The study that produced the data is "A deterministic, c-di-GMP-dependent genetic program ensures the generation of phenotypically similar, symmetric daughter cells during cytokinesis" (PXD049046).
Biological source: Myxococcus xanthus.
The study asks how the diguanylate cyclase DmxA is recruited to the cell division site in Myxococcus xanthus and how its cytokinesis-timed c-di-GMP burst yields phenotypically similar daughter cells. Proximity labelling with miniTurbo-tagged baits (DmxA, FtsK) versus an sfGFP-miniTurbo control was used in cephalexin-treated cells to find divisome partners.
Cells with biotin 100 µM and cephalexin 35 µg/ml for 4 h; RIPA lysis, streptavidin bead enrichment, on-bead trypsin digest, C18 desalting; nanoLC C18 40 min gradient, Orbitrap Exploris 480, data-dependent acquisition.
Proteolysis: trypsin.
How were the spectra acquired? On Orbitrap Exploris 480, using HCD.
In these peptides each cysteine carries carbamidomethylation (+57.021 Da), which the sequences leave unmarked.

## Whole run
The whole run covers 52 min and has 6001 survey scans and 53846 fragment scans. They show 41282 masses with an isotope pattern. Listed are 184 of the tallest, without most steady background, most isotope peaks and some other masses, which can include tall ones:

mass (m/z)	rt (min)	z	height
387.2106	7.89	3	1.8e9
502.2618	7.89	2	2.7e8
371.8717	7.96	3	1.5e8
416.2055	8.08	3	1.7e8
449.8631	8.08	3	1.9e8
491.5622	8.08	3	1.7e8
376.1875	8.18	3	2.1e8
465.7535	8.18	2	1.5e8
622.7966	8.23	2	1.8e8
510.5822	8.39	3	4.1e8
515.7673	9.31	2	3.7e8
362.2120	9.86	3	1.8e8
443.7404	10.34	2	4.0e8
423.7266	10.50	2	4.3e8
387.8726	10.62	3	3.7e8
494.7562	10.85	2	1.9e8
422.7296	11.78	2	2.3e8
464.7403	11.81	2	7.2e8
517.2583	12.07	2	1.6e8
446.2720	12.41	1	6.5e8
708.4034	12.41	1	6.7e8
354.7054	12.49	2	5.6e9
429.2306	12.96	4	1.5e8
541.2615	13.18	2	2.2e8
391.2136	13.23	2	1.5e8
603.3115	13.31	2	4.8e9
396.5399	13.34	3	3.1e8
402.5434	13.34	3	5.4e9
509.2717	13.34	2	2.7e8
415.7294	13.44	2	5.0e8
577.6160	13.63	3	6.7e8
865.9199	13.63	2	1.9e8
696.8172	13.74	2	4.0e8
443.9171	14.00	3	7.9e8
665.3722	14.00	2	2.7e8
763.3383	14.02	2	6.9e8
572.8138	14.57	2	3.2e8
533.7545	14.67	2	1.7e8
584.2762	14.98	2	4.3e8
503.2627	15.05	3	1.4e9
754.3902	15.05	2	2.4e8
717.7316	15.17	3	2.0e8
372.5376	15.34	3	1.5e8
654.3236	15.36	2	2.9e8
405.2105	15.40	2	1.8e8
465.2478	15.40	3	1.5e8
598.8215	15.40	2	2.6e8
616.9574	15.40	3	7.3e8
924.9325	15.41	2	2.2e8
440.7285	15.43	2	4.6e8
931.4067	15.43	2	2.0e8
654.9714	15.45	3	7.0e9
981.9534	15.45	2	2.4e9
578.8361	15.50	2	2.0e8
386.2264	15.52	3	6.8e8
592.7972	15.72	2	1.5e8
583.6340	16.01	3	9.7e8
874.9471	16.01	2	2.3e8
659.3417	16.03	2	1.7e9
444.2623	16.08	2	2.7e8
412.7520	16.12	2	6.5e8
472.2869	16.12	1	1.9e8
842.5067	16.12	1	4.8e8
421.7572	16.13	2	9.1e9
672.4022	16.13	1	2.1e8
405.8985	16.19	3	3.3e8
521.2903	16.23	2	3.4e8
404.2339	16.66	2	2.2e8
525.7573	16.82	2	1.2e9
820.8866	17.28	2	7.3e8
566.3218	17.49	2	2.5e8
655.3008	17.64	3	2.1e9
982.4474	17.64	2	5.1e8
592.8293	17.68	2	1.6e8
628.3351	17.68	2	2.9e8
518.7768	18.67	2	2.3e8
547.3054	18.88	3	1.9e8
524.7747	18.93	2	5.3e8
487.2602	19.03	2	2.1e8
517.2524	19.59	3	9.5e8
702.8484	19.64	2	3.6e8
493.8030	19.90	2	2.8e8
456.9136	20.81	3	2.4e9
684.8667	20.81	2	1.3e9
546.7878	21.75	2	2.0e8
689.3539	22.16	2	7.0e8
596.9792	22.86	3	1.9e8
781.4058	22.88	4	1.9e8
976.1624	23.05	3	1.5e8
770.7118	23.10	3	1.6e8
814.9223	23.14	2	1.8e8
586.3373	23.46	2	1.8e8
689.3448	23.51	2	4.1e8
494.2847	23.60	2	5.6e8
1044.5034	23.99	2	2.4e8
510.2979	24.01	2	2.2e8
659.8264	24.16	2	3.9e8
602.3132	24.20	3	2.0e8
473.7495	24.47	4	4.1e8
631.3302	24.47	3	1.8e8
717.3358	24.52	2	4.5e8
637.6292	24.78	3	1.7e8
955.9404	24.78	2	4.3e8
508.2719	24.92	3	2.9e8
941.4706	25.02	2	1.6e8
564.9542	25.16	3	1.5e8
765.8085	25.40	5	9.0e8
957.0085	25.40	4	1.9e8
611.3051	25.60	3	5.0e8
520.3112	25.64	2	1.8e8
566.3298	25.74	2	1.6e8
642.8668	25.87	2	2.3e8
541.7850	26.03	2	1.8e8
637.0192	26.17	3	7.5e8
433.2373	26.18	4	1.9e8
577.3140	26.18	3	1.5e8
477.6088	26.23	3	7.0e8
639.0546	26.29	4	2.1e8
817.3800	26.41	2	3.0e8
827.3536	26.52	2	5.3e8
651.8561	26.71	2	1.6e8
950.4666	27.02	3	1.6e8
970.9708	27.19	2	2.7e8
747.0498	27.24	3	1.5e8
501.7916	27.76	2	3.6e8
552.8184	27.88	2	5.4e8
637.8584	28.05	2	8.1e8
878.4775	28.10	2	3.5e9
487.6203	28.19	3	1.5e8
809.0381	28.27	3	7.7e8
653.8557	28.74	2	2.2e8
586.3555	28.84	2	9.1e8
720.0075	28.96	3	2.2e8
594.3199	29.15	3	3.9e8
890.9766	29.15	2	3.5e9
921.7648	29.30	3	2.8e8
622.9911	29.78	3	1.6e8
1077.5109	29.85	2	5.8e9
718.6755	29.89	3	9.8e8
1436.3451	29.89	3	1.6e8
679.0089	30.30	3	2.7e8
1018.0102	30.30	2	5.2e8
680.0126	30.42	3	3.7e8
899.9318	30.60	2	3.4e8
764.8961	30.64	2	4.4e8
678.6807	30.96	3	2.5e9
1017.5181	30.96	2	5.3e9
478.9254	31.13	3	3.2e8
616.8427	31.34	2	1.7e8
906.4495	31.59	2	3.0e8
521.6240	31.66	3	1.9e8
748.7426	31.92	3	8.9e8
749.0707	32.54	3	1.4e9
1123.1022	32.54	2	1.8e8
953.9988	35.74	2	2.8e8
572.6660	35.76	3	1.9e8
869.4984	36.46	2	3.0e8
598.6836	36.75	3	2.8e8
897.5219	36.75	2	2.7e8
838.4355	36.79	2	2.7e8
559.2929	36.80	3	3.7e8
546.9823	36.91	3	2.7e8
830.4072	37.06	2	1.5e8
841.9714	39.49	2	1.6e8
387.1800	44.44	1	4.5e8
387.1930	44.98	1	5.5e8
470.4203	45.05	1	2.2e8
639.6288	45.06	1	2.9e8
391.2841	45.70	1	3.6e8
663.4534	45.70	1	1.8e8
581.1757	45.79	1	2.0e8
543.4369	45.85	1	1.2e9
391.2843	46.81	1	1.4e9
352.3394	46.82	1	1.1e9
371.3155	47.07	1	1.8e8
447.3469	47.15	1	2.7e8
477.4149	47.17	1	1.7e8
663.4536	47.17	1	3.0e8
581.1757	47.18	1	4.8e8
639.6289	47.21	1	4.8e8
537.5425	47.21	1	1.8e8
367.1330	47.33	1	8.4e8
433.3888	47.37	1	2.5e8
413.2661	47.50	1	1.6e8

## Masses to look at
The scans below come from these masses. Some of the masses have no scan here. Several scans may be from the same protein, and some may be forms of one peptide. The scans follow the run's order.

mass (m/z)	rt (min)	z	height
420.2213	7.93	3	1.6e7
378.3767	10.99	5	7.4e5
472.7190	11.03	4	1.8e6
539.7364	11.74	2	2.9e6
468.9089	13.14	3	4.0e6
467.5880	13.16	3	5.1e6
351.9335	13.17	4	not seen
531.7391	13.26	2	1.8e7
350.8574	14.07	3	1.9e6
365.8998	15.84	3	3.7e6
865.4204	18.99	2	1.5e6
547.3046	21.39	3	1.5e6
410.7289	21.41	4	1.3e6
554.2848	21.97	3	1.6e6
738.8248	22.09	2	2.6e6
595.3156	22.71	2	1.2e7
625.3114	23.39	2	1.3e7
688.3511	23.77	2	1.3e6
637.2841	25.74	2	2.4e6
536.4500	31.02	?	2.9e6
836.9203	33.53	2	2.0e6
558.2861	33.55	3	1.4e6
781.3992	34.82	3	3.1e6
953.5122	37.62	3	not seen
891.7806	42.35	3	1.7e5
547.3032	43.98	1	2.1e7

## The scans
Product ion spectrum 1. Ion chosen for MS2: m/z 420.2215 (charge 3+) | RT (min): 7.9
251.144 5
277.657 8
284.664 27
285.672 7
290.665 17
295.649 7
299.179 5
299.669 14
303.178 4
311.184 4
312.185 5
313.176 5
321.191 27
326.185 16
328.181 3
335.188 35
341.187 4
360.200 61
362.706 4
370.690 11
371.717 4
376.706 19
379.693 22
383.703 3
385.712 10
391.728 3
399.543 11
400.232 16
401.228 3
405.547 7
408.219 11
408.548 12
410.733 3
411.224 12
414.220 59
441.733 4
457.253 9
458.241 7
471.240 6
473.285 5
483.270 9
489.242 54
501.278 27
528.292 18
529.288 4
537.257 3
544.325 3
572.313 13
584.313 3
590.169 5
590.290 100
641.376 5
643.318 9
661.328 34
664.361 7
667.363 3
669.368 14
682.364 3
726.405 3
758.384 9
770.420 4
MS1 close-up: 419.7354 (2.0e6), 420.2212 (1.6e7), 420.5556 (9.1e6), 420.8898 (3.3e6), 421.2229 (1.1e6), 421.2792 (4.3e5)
Candidate: RKDTPATEGQR
How sure: 99%
Not ruled out: -
From: coproporphyrinogen oxidase (hemF, Q1CXJ4)
Assignments:
303.178 y2
360.200 y3
489.242 y4
590.290 y5
295.649 y5²⁺
661.328 y6
758.384 y7
379.693 y7²⁺
400.232 b3
501.278 b4
251.144 b4²⁺
299.669 b5²⁺
669.368 b6
335.188 b6²⁺
770.420 b7
385.712 b7²⁺
643.318 y6-H2O
370.690 y7-H2O²⁺
483.270 b4-H2O
290.665 b5-H2O²⁺
326.185 b6-H2O²⁺
376.706 b7-H2O²⁺
473.285 a4
641.376 a6
414.220 prec-H2O³⁺

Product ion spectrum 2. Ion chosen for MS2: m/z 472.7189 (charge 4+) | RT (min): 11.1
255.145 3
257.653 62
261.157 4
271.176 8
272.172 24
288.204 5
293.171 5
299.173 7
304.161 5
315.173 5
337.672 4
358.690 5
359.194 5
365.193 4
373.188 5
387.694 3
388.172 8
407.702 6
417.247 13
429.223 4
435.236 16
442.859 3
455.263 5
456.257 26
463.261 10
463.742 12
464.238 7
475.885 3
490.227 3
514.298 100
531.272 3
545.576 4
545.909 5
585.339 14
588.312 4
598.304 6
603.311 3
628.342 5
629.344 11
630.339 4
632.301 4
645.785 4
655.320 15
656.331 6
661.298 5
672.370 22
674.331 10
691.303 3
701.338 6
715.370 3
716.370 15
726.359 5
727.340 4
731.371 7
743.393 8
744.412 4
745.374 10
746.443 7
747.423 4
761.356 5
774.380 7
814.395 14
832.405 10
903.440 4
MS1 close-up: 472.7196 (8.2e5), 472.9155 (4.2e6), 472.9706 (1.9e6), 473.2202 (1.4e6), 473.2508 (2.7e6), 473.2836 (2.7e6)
Candidate: VHQAACDKHDAGYYPR
How sure: 90%
Not ruled out: -
From: coproporphyrinogen oxidase (hemF, Q1CXJ4)
Assignments:
272.172 y2
435.236 y3
598.304 y4
655.320 y5
726.359 y6
691.303 y11²⁺
365.193 b3
388.172 b10³⁺
645.785 b12²⁺
255.145 y2-NH3

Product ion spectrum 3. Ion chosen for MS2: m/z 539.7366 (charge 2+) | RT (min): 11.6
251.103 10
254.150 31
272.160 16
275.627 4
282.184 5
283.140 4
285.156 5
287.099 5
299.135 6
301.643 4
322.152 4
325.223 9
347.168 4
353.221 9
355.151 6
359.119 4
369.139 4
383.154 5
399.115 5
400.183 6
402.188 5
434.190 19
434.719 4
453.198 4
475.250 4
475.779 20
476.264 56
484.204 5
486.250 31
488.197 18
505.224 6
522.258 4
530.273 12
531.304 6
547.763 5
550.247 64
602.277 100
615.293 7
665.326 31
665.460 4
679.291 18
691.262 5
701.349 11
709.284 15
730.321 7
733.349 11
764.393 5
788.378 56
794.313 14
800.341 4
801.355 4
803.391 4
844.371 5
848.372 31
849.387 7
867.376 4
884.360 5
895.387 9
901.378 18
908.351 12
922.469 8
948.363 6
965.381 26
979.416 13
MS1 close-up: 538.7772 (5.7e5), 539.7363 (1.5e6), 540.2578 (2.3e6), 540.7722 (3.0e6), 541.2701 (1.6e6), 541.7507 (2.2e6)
Candidate: LGNDEPMM[+15.9949]R
How sure: 75%
Not ruled out: LGNDEPM[+15.9949]MR 25%
From: Protein RecA 2 (recA2, P48292)
Assignments (top candidate):
322.152 y2
453.198 y3
550.247 y4
275.627 y4²⁺
679.291 y5
794.313 y6
908.351 y7
965.381 y8
285.156 b3
400.183 b4
486.250 y4-CH4SO
615.293 y5-CH4SO
730.321 y6-CH4SO
901.378 y8-CH4SO
948.363 y8-NH3
383.154 b4-NH3

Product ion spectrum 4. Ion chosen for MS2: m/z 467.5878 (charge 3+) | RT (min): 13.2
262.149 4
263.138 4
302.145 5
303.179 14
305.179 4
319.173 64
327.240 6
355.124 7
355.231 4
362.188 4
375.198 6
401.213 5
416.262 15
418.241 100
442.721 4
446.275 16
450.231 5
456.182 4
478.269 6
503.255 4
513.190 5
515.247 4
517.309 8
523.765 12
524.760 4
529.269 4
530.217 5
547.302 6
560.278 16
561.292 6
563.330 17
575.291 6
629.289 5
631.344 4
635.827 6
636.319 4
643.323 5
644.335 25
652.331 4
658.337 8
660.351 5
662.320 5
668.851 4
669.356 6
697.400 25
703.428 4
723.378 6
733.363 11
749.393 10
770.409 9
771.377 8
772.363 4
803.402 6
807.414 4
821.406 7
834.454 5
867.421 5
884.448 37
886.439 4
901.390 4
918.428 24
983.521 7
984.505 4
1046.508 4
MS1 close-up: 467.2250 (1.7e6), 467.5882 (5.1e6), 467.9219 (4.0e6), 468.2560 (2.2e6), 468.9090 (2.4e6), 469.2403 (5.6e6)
Candidate: IGAIKN[+0.9840]GDNVVGSR
How sure: 99%
Not ruled out: -
From: Protein RecA 2 (recA2, P48292)
Assignments:
262.149 y2
319.173 y3
418.241 y4
517.309 y5
631.344 y6
803.402 y8
918.428 y9
1046.508 y10
523.765 y10²⁺
644.335 y13²⁺
355.231 b4
770.409 b8
884.448 b9
442.721 b9²⁺
983.521 b10
302.145 y3-NH3
401.213 y4-NH3
901.390 y9-NH3
515.247 y10-NH3²⁺
635.827 y13-NH3²⁺
867.421 b9-NH3
561.292 b12-H2O²⁺
327.240 a4

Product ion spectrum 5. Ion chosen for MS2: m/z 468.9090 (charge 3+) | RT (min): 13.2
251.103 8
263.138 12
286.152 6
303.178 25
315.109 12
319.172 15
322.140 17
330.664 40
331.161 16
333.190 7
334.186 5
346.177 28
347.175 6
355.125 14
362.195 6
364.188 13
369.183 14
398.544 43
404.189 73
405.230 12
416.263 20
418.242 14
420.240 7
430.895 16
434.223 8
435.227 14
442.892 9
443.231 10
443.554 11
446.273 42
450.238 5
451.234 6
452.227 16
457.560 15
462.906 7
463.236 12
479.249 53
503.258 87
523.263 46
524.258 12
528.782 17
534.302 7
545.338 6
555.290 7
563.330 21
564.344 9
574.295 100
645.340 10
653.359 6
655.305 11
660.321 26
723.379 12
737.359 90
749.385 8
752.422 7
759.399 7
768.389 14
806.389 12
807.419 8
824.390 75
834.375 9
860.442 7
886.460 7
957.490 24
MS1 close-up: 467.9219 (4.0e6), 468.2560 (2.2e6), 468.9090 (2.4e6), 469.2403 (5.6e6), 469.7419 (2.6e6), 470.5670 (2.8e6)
Candidate: NPHVPTVHANYR
How sure: 99%
Not ruled out: -
From: coproporphyrinogen oxidase (hemF, Q1CXJ4)
Assignments:
452.227 y3
523.263 y4
660.321 y5
330.664 y5²⁺
860.442 y7
957.490 y8
479.249 y8²⁺
528.782 y9²⁺
398.544 y10³⁺
430.895 y11³⁺
462.906 prec-H2O³⁺
463.236 prec-NH3³⁺
Apparently also in the isolation window: LSYAVGDGR (2+, m/z 469.24): b3 364.188, y4 404.189, b4 435.227, y5 503.258, y6 574.295, y7 737.359, y8 824.390

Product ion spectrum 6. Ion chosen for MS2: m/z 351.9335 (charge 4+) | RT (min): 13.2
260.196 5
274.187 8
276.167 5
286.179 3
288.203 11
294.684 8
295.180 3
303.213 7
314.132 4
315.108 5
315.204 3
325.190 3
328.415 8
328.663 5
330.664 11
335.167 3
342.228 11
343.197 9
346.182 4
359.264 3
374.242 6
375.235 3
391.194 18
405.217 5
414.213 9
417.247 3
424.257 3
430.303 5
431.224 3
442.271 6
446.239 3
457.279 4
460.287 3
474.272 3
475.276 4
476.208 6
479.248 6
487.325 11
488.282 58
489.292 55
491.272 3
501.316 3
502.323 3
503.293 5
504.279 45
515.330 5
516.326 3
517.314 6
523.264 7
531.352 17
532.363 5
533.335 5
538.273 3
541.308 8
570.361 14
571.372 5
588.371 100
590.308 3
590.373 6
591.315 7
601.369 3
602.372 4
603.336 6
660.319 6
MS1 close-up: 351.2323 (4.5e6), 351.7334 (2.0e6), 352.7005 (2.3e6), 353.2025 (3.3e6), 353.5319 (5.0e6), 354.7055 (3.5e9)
Same neutral mass as scan 5, in a different charge state and at about the same time. The peaks in common include that scan's y4, y5, y5²⁺ and y8²⁺.
Candidate: NPHVPTVHANYR
How sure: 90%
Not ruled out: -
From: coproporphyrinogen oxidase (hemF, Q1CXJ4)
Assignments:
523.264 y4
660.319 y5
330.664 y5²⁺
479.248 y8²⁺

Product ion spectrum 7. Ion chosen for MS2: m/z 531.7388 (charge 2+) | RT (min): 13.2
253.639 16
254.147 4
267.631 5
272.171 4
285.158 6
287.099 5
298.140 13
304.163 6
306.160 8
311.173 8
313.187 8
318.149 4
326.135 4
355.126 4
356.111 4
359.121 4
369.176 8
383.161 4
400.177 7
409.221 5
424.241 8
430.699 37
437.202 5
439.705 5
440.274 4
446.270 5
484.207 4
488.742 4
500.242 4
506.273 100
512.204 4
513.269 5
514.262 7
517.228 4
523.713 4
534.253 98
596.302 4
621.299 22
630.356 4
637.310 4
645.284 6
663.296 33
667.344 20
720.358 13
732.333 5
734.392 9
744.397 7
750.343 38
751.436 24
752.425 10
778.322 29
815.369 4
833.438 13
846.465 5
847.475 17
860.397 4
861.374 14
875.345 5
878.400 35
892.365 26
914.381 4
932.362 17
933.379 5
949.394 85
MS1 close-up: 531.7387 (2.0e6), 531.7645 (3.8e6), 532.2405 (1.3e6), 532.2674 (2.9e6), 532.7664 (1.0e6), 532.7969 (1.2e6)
Candidate: LGNDEPMMR
How sure: 99%
Not ruled out: -
From: Protein RecA 2 (recA2, P48292)
Assignments:
306.160 y2
437.202 y3
534.253 y4
267.631 y4²⁺
663.296 y5
778.322 y6
892.365 y7
949.394 y8
285.158 b3
400.177 b4
517.228 y4-NH3
645.284 y5-H2O
875.345 y7-NH3
932.362 y8-NH3
383.161 b4-NH3
512.204 b5-NH3
287.099 internal-GND
359.121 internal-NDE
Apparently also in the isolation window: LAQEDPSFR (2+, m/z 531.76): b3 313.187, y3 409.221, y4 506.273, y5 621.299, y6 750.343, y7 878.400

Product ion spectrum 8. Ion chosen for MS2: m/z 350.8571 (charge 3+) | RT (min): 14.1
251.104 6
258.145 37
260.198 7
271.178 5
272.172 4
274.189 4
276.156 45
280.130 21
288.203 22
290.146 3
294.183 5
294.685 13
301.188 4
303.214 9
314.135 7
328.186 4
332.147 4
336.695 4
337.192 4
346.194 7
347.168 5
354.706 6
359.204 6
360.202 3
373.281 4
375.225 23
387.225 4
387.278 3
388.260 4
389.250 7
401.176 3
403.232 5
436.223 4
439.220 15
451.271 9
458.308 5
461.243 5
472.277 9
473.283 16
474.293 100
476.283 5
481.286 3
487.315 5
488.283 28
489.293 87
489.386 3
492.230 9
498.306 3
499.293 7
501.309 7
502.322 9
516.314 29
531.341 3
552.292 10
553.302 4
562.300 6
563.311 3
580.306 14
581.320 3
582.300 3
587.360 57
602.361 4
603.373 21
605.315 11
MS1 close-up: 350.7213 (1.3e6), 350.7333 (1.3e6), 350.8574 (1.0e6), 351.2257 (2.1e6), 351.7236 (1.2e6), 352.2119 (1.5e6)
Candidate: ENVKEYLR
How sure: 90%
Not ruled out: -
From: Protein RecA 2 (recA2, P48292)
Assignments:
288.203 y2
451.271 y3
580.306 y4
354.706 y5²⁺
271.178 y2-NH3
562.300 y4-H2O
346.194 y5-NH3²⁺
582.300 b5-H2O

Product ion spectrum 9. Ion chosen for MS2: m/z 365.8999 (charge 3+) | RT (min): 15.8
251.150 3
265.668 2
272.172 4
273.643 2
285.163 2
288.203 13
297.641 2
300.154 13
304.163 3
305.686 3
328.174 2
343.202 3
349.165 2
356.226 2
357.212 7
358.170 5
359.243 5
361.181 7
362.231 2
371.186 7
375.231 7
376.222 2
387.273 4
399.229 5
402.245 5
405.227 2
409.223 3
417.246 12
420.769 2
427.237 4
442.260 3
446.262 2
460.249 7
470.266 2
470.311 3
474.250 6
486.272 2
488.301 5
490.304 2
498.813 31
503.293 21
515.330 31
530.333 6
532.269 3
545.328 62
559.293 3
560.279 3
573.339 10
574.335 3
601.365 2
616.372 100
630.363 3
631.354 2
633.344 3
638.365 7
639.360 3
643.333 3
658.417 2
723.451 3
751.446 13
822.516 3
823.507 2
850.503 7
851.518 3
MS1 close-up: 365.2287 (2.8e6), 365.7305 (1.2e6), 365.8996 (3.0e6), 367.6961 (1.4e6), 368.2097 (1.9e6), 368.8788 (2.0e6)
Candidate: VGVREPVLVK
How sure: 55%
Not ruled out: -
From: GAF domain protein (MXAN_6298, Q1CYV0), if the peptide is right
Assignments:
420.769 y7²⁺
470.311 y8²⁺
498.813 y9²⁺
638.365 b6
850.503 b8
822.516 y7-H2O
823.507 y7-NH3
490.304 y9-NH3²⁺
417.246 b8-NH3²⁺

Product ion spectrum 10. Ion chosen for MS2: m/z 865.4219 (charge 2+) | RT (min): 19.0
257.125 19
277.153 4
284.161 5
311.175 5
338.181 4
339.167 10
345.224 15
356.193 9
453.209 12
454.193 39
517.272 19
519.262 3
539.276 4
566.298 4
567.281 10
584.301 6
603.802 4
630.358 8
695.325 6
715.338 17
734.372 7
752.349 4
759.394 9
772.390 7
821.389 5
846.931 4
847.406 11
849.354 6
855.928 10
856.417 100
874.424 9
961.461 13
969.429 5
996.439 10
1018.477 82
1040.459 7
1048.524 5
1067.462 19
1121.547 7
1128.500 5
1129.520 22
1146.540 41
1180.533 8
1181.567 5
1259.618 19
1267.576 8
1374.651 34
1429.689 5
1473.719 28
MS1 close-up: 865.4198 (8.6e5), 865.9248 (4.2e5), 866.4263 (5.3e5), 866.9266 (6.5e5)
Candidate: QQVDLQGSDEIGDVAR
How sure: 99%
Not ruled out: -
From: HAMP domain-containing protein (HNV28_33040, A0A7Y4MVV4)
Assignments:
345.224 y3
517.272 y5
630.358 y6
759.394 y7
874.424 y8
961.461 y9
1018.477 y10
1146.540 y11
1259.618 y12
1374.651 y13
1473.719 y14
257.125 b2
356.193 b3
584.301 b5
856.417 b8
1129.520 y11-NH3
338.181 b3-H2O
339.167 b3-NH3
453.209 b4-H2O
454.193 b4-NH3
566.298 b5-H2O
567.281 b5-NH3

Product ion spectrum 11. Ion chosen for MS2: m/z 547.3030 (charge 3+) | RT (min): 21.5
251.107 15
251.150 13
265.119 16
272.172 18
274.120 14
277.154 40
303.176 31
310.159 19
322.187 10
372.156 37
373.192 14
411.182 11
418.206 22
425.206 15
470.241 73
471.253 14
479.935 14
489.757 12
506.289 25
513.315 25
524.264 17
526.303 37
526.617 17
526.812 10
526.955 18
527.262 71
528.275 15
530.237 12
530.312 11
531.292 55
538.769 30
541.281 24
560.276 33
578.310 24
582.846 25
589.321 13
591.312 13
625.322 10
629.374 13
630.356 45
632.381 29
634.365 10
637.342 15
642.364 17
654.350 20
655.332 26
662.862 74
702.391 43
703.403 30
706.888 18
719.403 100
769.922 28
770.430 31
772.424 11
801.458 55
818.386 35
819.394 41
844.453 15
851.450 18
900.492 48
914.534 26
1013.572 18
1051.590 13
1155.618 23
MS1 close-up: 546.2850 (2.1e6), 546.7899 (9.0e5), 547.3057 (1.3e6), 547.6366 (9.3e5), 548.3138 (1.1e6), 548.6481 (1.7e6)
Candidate: TTLCLHIVAEAQKR
How sure: 99%
Not ruled out: -
From: Protein RecA 2 (recA2, P48292)
Assignments:
702.391 y6
801.458 y7
914.534 y8
526.303 y9²⁺
582.846 y10²⁺
662.862 y11²⁺
719.403 y12²⁺
479.935 y12³⁺
769.922 y13²⁺
654.350 y11-NH3²⁺
411.182 internal-CLH
524.264 internal-LCLH
770.430 y13²⁺+i

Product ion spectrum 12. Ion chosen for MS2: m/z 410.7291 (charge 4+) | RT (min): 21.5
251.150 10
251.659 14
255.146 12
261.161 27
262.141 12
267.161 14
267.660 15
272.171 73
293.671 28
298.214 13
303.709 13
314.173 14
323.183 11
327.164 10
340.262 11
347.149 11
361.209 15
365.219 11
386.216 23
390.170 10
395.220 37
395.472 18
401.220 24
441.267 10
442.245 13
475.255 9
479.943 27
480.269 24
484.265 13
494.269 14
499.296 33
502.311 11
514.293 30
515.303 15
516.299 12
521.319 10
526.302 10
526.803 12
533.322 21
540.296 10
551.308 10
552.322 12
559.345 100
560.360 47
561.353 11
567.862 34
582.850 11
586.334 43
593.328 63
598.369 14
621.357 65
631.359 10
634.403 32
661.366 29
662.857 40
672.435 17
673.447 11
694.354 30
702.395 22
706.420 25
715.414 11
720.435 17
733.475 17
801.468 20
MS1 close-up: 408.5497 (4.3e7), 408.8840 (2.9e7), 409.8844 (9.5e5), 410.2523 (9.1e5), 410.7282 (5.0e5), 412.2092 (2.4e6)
Same neutral mass as scan 11, at another charge and at about the same time. Recurring here: scan 11's y6, y7, y9²⁺, y10²⁺, y11²⁺ and y12³⁺.
Candidate: TTLCLHIVAEAQKR
How sure: 90%
Not ruled out: -
From: Protein RecA 2 (recA2, P48292)
Assignments:
502.311 y4
251.659 y4²⁺
631.359 y5
702.395 y6
801.468 y7
526.302 y9²⁺
582.850 y10²⁺
662.857 y11²⁺
442.245 y11³⁺
479.943 y12³⁺
526.803 y9²⁺+i

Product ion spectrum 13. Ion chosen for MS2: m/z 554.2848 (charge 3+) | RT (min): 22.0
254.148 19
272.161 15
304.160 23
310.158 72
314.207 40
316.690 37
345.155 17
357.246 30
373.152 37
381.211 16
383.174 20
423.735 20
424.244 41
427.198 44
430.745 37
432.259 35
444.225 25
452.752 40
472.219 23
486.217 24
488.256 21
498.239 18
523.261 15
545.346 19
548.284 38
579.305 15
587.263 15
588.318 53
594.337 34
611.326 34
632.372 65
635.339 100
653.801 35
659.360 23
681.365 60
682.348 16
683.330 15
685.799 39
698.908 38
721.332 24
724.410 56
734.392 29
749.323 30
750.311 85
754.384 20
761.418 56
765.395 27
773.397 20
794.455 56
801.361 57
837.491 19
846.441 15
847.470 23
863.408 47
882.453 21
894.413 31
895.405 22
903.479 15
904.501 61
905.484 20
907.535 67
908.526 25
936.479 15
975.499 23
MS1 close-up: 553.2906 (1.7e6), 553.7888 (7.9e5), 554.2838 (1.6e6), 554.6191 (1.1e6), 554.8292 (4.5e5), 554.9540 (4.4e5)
Candidate: MK[+226.0776]TVDVESLKER
How sure: 90%
Not ruled out: -
From: coproporphyrinogen oxidase (hemF, Q1CXJ4)
Assignments:
304.160 y2
432.259 y3
545.346 y4
632.372 y5
316.690 y5²⁺
761.418 y6
381.211 y6²⁺
430.745 y7²⁺
975.499 y8
488.256 y8²⁺
588.318 y10²⁺
765.395 y11²⁺
486.217 b2
587.263 b3
801.361 b5
579.305 y10-H2O²⁺
548.284 prec-H2O³⁺

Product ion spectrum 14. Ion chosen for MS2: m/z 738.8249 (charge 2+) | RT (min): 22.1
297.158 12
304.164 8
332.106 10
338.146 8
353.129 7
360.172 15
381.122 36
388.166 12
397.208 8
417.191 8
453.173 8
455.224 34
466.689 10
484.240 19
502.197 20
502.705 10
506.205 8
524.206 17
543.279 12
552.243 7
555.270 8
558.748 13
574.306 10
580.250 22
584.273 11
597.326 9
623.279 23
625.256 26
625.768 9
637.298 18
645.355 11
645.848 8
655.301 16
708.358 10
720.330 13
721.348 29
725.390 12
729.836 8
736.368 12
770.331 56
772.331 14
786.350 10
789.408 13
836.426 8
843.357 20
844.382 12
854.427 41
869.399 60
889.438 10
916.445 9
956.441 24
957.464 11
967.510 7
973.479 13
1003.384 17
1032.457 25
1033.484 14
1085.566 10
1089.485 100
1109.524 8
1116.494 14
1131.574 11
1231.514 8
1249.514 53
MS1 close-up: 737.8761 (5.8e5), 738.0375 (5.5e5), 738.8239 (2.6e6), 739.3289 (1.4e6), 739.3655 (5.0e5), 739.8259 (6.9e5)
Candidate: GGICGYVDAEHALD
How sure: 99%
Not ruled out: -
From: Protein RecA 2 (recA2, P48292)
Assignments:
455.224 y4
584.273 y5
655.301 y6
770.331 y7
869.399 y8
1032.457 y9
1089.485 y10
1249.514 y11
625.256 y11²⁺
388.166 b4
580.250 b11²⁺
637.298 y6-H2O
1231.514 y11-H2O
360.172 a4
338.146 internal-AEH
381.122 internal-CGY
453.173 internal-DAEH

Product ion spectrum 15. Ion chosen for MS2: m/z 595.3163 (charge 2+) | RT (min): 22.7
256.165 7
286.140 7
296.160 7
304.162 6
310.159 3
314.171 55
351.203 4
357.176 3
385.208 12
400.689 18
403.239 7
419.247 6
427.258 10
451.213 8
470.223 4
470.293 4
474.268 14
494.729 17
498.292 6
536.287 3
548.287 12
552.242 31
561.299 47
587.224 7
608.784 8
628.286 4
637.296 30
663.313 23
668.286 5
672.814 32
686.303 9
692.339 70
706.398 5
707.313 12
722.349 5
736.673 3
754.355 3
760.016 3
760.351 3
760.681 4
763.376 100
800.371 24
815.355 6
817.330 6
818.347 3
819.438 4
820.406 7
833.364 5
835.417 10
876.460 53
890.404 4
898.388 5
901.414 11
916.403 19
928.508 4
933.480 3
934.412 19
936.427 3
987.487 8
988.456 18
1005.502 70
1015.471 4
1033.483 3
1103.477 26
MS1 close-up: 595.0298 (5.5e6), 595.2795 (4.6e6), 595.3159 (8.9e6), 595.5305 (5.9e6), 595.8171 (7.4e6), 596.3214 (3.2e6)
Candidate: AIELAMSAVER
How sure: 99%
Not ruled out: -
From: Protein RecA 2 (recA2, P48292)
Assignments:
304.162 y2
474.268 y4
561.299 y5
692.339 y6
763.376 y7
876.460 y8
1005.502 y9
314.171 b3
427.258 b4
498.292 b5
987.487 y9-H2O
296.160 b3-H2O

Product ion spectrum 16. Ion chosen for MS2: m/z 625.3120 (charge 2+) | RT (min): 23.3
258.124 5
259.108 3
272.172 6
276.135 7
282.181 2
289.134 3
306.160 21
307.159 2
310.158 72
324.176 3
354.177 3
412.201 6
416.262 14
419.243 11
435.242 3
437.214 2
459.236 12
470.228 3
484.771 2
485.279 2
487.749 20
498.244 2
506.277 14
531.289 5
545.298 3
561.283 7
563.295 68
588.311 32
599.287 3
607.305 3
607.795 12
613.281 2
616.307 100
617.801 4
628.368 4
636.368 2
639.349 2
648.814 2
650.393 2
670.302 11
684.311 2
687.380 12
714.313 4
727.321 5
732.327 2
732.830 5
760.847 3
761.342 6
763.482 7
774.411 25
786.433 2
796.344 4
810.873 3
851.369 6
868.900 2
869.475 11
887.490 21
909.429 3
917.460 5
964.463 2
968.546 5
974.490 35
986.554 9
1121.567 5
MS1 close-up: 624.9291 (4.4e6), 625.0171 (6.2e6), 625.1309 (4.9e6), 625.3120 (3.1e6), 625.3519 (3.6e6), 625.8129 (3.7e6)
Candidate: QFGK[+226.0776]GSIMR
How sure: 90%
Not ruled out: -
From: Protein RecA 2 (recA2, P48292)
Assignments:
306.160 y2
419.243 y3
506.277 y4
563.295 y5
459.236 y6²⁺
974.490 y7
487.749 y7²⁺
1121.567 y8
561.283 y8²⁺
276.135 b2
289.134 y2-NH3
258.124 b2-H2O
259.108 b2-NH3
670.302 b4-NH3
727.321 b5-NH3
616.307 prec-H2O²⁺
412.201 internal-GK[+226.0776]

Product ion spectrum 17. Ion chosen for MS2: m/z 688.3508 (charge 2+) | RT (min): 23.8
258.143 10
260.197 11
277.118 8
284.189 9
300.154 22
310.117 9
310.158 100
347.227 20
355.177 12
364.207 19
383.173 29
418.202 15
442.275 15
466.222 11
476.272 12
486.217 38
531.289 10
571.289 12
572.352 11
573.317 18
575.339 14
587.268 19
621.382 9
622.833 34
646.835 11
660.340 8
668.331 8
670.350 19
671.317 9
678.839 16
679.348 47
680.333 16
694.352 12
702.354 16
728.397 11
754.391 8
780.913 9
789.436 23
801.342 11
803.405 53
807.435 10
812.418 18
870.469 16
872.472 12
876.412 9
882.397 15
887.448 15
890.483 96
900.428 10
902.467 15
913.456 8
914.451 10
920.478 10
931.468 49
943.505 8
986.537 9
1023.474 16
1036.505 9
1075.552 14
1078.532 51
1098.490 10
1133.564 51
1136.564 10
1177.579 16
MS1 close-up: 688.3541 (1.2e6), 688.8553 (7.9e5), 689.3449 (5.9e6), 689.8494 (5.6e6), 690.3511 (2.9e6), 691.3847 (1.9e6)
Relative to scan 13, the neutral mass is about 285.15 Da lighter. Shared peaks include that scan's b2 and b3. Shifted by that mass, divided by the ion's charge: that scan's y4 to 260.197 (y2 here), y5 to 347.227 (y3 here), y6 to 476.272 (y4 here), y11²⁺ to 622.833 (y9²⁺ here).
Candidate: MK[+226.0776]TVDVESLK
How sure: 90%
Not ruled out: -
From: coproporphyrinogen oxidase (hemF, Q1CXJ4)
Assignments:
260.197 y2
347.227 y3
476.272 y4
575.339 y5
789.436 y7
890.483 y8
622.833 y9²⁺
486.217 b2
587.268 b3
900.428 b6
872.472 y8-H2O
668.331 b4-H2O
1098.490 b8-H2O
679.348 prec-H2O²⁺

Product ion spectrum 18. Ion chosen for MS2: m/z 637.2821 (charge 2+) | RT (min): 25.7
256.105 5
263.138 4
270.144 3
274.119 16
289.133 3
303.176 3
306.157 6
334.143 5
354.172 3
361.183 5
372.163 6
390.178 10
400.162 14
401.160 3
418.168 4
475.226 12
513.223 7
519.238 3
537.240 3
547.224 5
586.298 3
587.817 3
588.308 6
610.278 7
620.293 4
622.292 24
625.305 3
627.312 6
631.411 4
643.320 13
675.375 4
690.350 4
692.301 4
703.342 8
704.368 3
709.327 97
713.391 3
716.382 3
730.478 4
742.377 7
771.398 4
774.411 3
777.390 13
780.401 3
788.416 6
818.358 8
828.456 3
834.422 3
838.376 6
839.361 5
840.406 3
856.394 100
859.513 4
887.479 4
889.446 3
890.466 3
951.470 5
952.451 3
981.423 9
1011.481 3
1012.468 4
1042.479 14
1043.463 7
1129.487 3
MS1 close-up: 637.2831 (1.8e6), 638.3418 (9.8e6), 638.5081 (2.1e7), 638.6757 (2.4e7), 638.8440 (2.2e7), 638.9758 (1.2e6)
Candidate: SGSWFSFNGER
How sure: 99%
Not ruled out: -
From: Protein RecA 2 (recA2, P48292)
Assignments:
361.183 y3
475.226 y4
622.292 y5
709.327 y6
856.394 y7
1042.479 y8
418.168 b4
692.301 y6-NH3
838.376 y7-H2O
839.361 y7-NH3
513.223 y8-NH3²⁺
400.162 b4-H2O
547.224 b5-H2O
390.178 a4
256.105 internal-SW-H2O
274.119 internal-SW
Apparently also in the isolation window: TPAPDQPPFVEVGSIVKK (3+, m/z 637.02): b3 270.144, b6 610.278, y6 631.411, y7 730.478

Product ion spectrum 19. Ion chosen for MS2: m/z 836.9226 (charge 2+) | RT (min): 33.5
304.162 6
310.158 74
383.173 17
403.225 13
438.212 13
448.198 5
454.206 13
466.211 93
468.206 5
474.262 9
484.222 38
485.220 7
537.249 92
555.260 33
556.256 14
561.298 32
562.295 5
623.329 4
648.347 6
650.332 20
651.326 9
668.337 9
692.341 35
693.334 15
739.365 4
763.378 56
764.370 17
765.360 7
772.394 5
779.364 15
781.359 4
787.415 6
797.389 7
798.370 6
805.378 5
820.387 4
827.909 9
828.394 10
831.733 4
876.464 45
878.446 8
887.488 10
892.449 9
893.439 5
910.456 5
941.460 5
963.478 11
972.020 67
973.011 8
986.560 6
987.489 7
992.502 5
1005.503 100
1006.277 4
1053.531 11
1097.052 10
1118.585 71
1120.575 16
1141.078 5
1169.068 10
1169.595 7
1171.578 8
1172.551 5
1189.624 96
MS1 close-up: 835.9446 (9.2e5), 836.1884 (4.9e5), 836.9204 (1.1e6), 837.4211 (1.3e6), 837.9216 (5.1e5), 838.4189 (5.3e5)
Relative to scan 15, the neutral mass is about 483.21 Da heavier. Shared peaks include that scan's y2, y4, y5, y6, y7, y8 and y9. Moved by the same mass: scan 15's b3 to 797.389 (b5 here), b4 to 910.456 (b6 here).
Candidate: EK[+226.0776]AIELAMSAVER
How sure: 90%
Not ruled out: -
From: Protein RecA 2 (recA2, P48292)
Assignments:
304.162 y2
403.225 y3
474.262 y4
561.298 y5
692.341 y6
763.378 y7
876.464 y8
1005.503 y9
1118.585 y10
1189.624 y11
772.394 y12²⁺
484.222 b2
555.260 b3
668.337 b4
797.389 b5
910.456 b6
987.489 y9-H2O
466.211 b2-H2O
537.249 b3-H2O
650.332 b4-H2O
651.326 b4-NH3
779.364 b5-H2O
892.449 b6-H2O
893.439 b6-NH3
827.909 prec-H2O²⁺

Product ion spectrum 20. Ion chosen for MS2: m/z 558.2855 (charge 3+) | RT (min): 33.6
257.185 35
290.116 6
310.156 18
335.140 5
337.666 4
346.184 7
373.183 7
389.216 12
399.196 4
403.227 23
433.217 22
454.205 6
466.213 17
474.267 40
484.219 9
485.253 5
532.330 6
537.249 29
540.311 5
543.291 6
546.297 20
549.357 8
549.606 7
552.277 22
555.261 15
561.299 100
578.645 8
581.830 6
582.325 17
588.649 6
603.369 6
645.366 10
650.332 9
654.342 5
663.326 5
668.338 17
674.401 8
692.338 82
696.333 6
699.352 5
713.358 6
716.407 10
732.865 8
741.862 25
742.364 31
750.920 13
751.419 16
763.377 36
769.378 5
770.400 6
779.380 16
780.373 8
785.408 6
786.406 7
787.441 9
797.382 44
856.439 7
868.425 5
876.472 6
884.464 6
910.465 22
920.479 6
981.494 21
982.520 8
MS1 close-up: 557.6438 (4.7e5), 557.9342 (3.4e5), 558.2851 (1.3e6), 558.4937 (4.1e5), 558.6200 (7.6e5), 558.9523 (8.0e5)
The same neutral mass as scan 19, at another charge and at about the same time. Recurring here: that scan's b5, b6, y3, y4, y5, y6, y7 and y8.
Candidate: EK[+226.0776]AIELAMSAVER
How sure: 85%
Not ruled out: -
From: Protein RecA 2 (recA2, P48292)
Assignments:
403.227 y3
474.267 y4
561.299 y5
692.338 y6
763.377 y7
876.472 y8
484.219 b2
555.261 b3
668.338 b4
797.382 b5
399.196 b5²⁺
910.465 b6
981.494 b7
543.291 y5-H2O
337.666 y6-H2O²⁺
373.183 y7-H2O²⁺
466.213 b2-H2O
537.249 b3-H2O
650.332 b4-H2O
779.380 b5-H2O
780.373 b5-NH3
552.277 prec-H2O³⁺
290.116 internal-AMS

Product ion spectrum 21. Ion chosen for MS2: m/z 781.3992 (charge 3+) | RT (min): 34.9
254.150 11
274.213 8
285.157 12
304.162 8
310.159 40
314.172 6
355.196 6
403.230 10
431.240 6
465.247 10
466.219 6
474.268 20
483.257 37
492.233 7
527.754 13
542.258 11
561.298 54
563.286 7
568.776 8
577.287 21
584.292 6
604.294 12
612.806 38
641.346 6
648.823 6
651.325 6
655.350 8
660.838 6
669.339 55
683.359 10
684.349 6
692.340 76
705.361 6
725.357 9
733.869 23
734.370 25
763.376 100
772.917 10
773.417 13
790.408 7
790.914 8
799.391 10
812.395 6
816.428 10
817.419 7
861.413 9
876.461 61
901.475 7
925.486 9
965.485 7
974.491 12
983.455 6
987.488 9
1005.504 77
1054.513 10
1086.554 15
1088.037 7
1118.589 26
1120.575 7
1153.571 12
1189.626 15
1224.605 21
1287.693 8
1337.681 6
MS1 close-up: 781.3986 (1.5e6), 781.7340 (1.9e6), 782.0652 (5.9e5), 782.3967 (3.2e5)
Relative to scan 20, this peptide measures about 669.34 Da heavier. The peaks in common include scan 20's y3, y4, y5, y6, y7 and y8. Shifted by that mass, divided by the ion's charge: scan 20's b2 to 1153.571 (b8 here), b3 to 1224.605 (b9 here), b4 to 1337.681 (b10 here), b5²⁺ to 733.869 (b11²⁺ here).
Candidate: AVNQEKEK[+226.0776]AIELAMSAVER
How sure: 90%
Not ruled out: -
From: Protein RecA 2 (recA2, P48292)
Assignments:
304.162 y2
403.230 y3
474.268 y4
561.298 y5
692.340 y6
763.376 y7
876.461 y8
1005.504 y9
1118.589 y10
1189.626 y11
965.485 y15²⁺
285.157 b3
542.258 b5
799.391 b7
1153.571 b8
577.287 b8²⁺
1224.605 b9
612.806 b9²⁺
1337.681 b10
733.869 b11²⁺
790.408 b12²⁺
987.488 y9-H2O
568.776 b8-NH3²⁺
604.294 b9-NH3²⁺
660.838 b10-NH3²⁺
725.357 b11-NH3²⁺
817.419 b13-NH3²⁺
314.172 internal-AIE
683.359 internal-KEK[+226.0776]A
734.370 b11²⁺+i
790.914 b12²⁺+i

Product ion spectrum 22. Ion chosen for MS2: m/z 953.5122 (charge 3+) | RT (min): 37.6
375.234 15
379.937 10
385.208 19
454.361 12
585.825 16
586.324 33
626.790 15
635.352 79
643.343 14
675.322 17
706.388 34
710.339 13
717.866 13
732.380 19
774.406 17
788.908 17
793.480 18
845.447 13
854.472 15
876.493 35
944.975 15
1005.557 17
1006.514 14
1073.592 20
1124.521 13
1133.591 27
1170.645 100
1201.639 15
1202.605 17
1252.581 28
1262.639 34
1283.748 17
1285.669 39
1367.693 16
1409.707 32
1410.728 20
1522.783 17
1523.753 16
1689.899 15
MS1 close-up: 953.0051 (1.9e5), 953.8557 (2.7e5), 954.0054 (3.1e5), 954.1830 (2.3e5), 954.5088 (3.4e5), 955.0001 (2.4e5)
Candidate: FLDAHDK[+226.0776]AQPLLLPGEIQSLSIAR
How sure: 30%
Not ruled out: -
From: GAF domain protein (MXAN_6298, Q1CYV0), if the peptide is right
Assignments:
1073.592 y10
1170.645 y11
585.825 y11²⁺
1283.748 y12
1124.521 b8
1252.581 b9
626.790 b9²⁺
675.322 b10²⁺

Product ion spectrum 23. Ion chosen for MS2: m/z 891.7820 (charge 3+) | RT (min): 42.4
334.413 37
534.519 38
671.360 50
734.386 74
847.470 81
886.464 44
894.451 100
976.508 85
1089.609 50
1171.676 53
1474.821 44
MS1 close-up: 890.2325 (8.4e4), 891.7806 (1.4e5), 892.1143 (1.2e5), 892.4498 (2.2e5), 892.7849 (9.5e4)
Candidate: TDDLLLSQPDTGEQALEIAEM[+15.9949]LVR
How sure: 90%
Not ruled out: -
From: Protein RecA 2 (recA2, P48292)
Assignments:
734.386 y6
847.470 y7
976.508 y8
1089.609 y9
894.451 y16²⁺
671.360 b6
886.464 b8

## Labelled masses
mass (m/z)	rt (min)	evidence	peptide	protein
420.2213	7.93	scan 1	RKDTPATEGQR	hemF
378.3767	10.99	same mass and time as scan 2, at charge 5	VHQAACDKHDAGYYPR	hemF
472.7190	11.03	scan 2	VHQAACDKHDAGYYPR	hemF
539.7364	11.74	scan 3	LGNDEPMM[+15.9949]R (site uncertain)	recA2
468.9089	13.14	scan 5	NPHVPTVHANYR	hemF
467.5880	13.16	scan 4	IGAIKN[+0.9840]GDNVVGSR	recA2
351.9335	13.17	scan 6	NPHVPTVHANYR	hemF
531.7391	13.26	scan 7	LGNDEPMMR	recA2
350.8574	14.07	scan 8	ENVKEYLR	recA2
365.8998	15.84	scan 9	VGVREPVLVK (uncertain)	GAF domain protein (Q1CYV0), if the peptide is right
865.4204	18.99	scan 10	QQVDLQGSDEIGDVAR	HAMP domain-containing protein (A0A7Y4MVV4)
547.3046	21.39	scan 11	TTLCLHIVAEAQKR	recA2
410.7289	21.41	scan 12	TTLCLHIVAEAQKR	recA2
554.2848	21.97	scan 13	MK[+226.0776]TVDVESLKER	hemF
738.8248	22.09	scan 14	GGICGYVDAEHALD	recA2
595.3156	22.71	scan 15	AIELAMSAVER	recA2
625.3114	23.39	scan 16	QFGK[+226.0776]GSIMR	recA2
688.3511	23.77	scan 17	MK[+226.0776]TVDVESLK	hemF
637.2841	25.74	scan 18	SGSWFSFNGER	recA2
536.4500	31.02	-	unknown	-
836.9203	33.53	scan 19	EK[+226.0776]AIELAMSAVER	recA2
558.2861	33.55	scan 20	EK[+226.0776]AIELAMSAVER	recA2
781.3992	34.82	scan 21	AVNQEKEK[+226.0776]AIELAMSAVER	recA2
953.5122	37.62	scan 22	FLDAHDK[+226.0776]AQPLLLPGEIQSLSIAR (only a guess)	GAF domain protein (Q1CYV0), if the peptide is right
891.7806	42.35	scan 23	TDDLLLSQPDTGEQALEIAEM[+15.9949]LVR	recA2
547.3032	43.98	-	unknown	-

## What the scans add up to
- Scans 1, 2, 5, 6, 13 and 17: 5 peptides of coproporphyrinogen oxidase (hemF, Q1CXJ4). These scans cover residues 1-12, 103-114, 146-161 and 218-228 of its 301 residues.
- Scans 3, 4, 7, 8, 11, 12, 14, 15, 16, 18, 19, 20, 21 and 23: 11 peptides of Protein RecA 2 (recA2, P48292). These scans cover residues 2-38, 76-103, 114-137, 231-244, 290-300 and 306-313 of its 358 residues.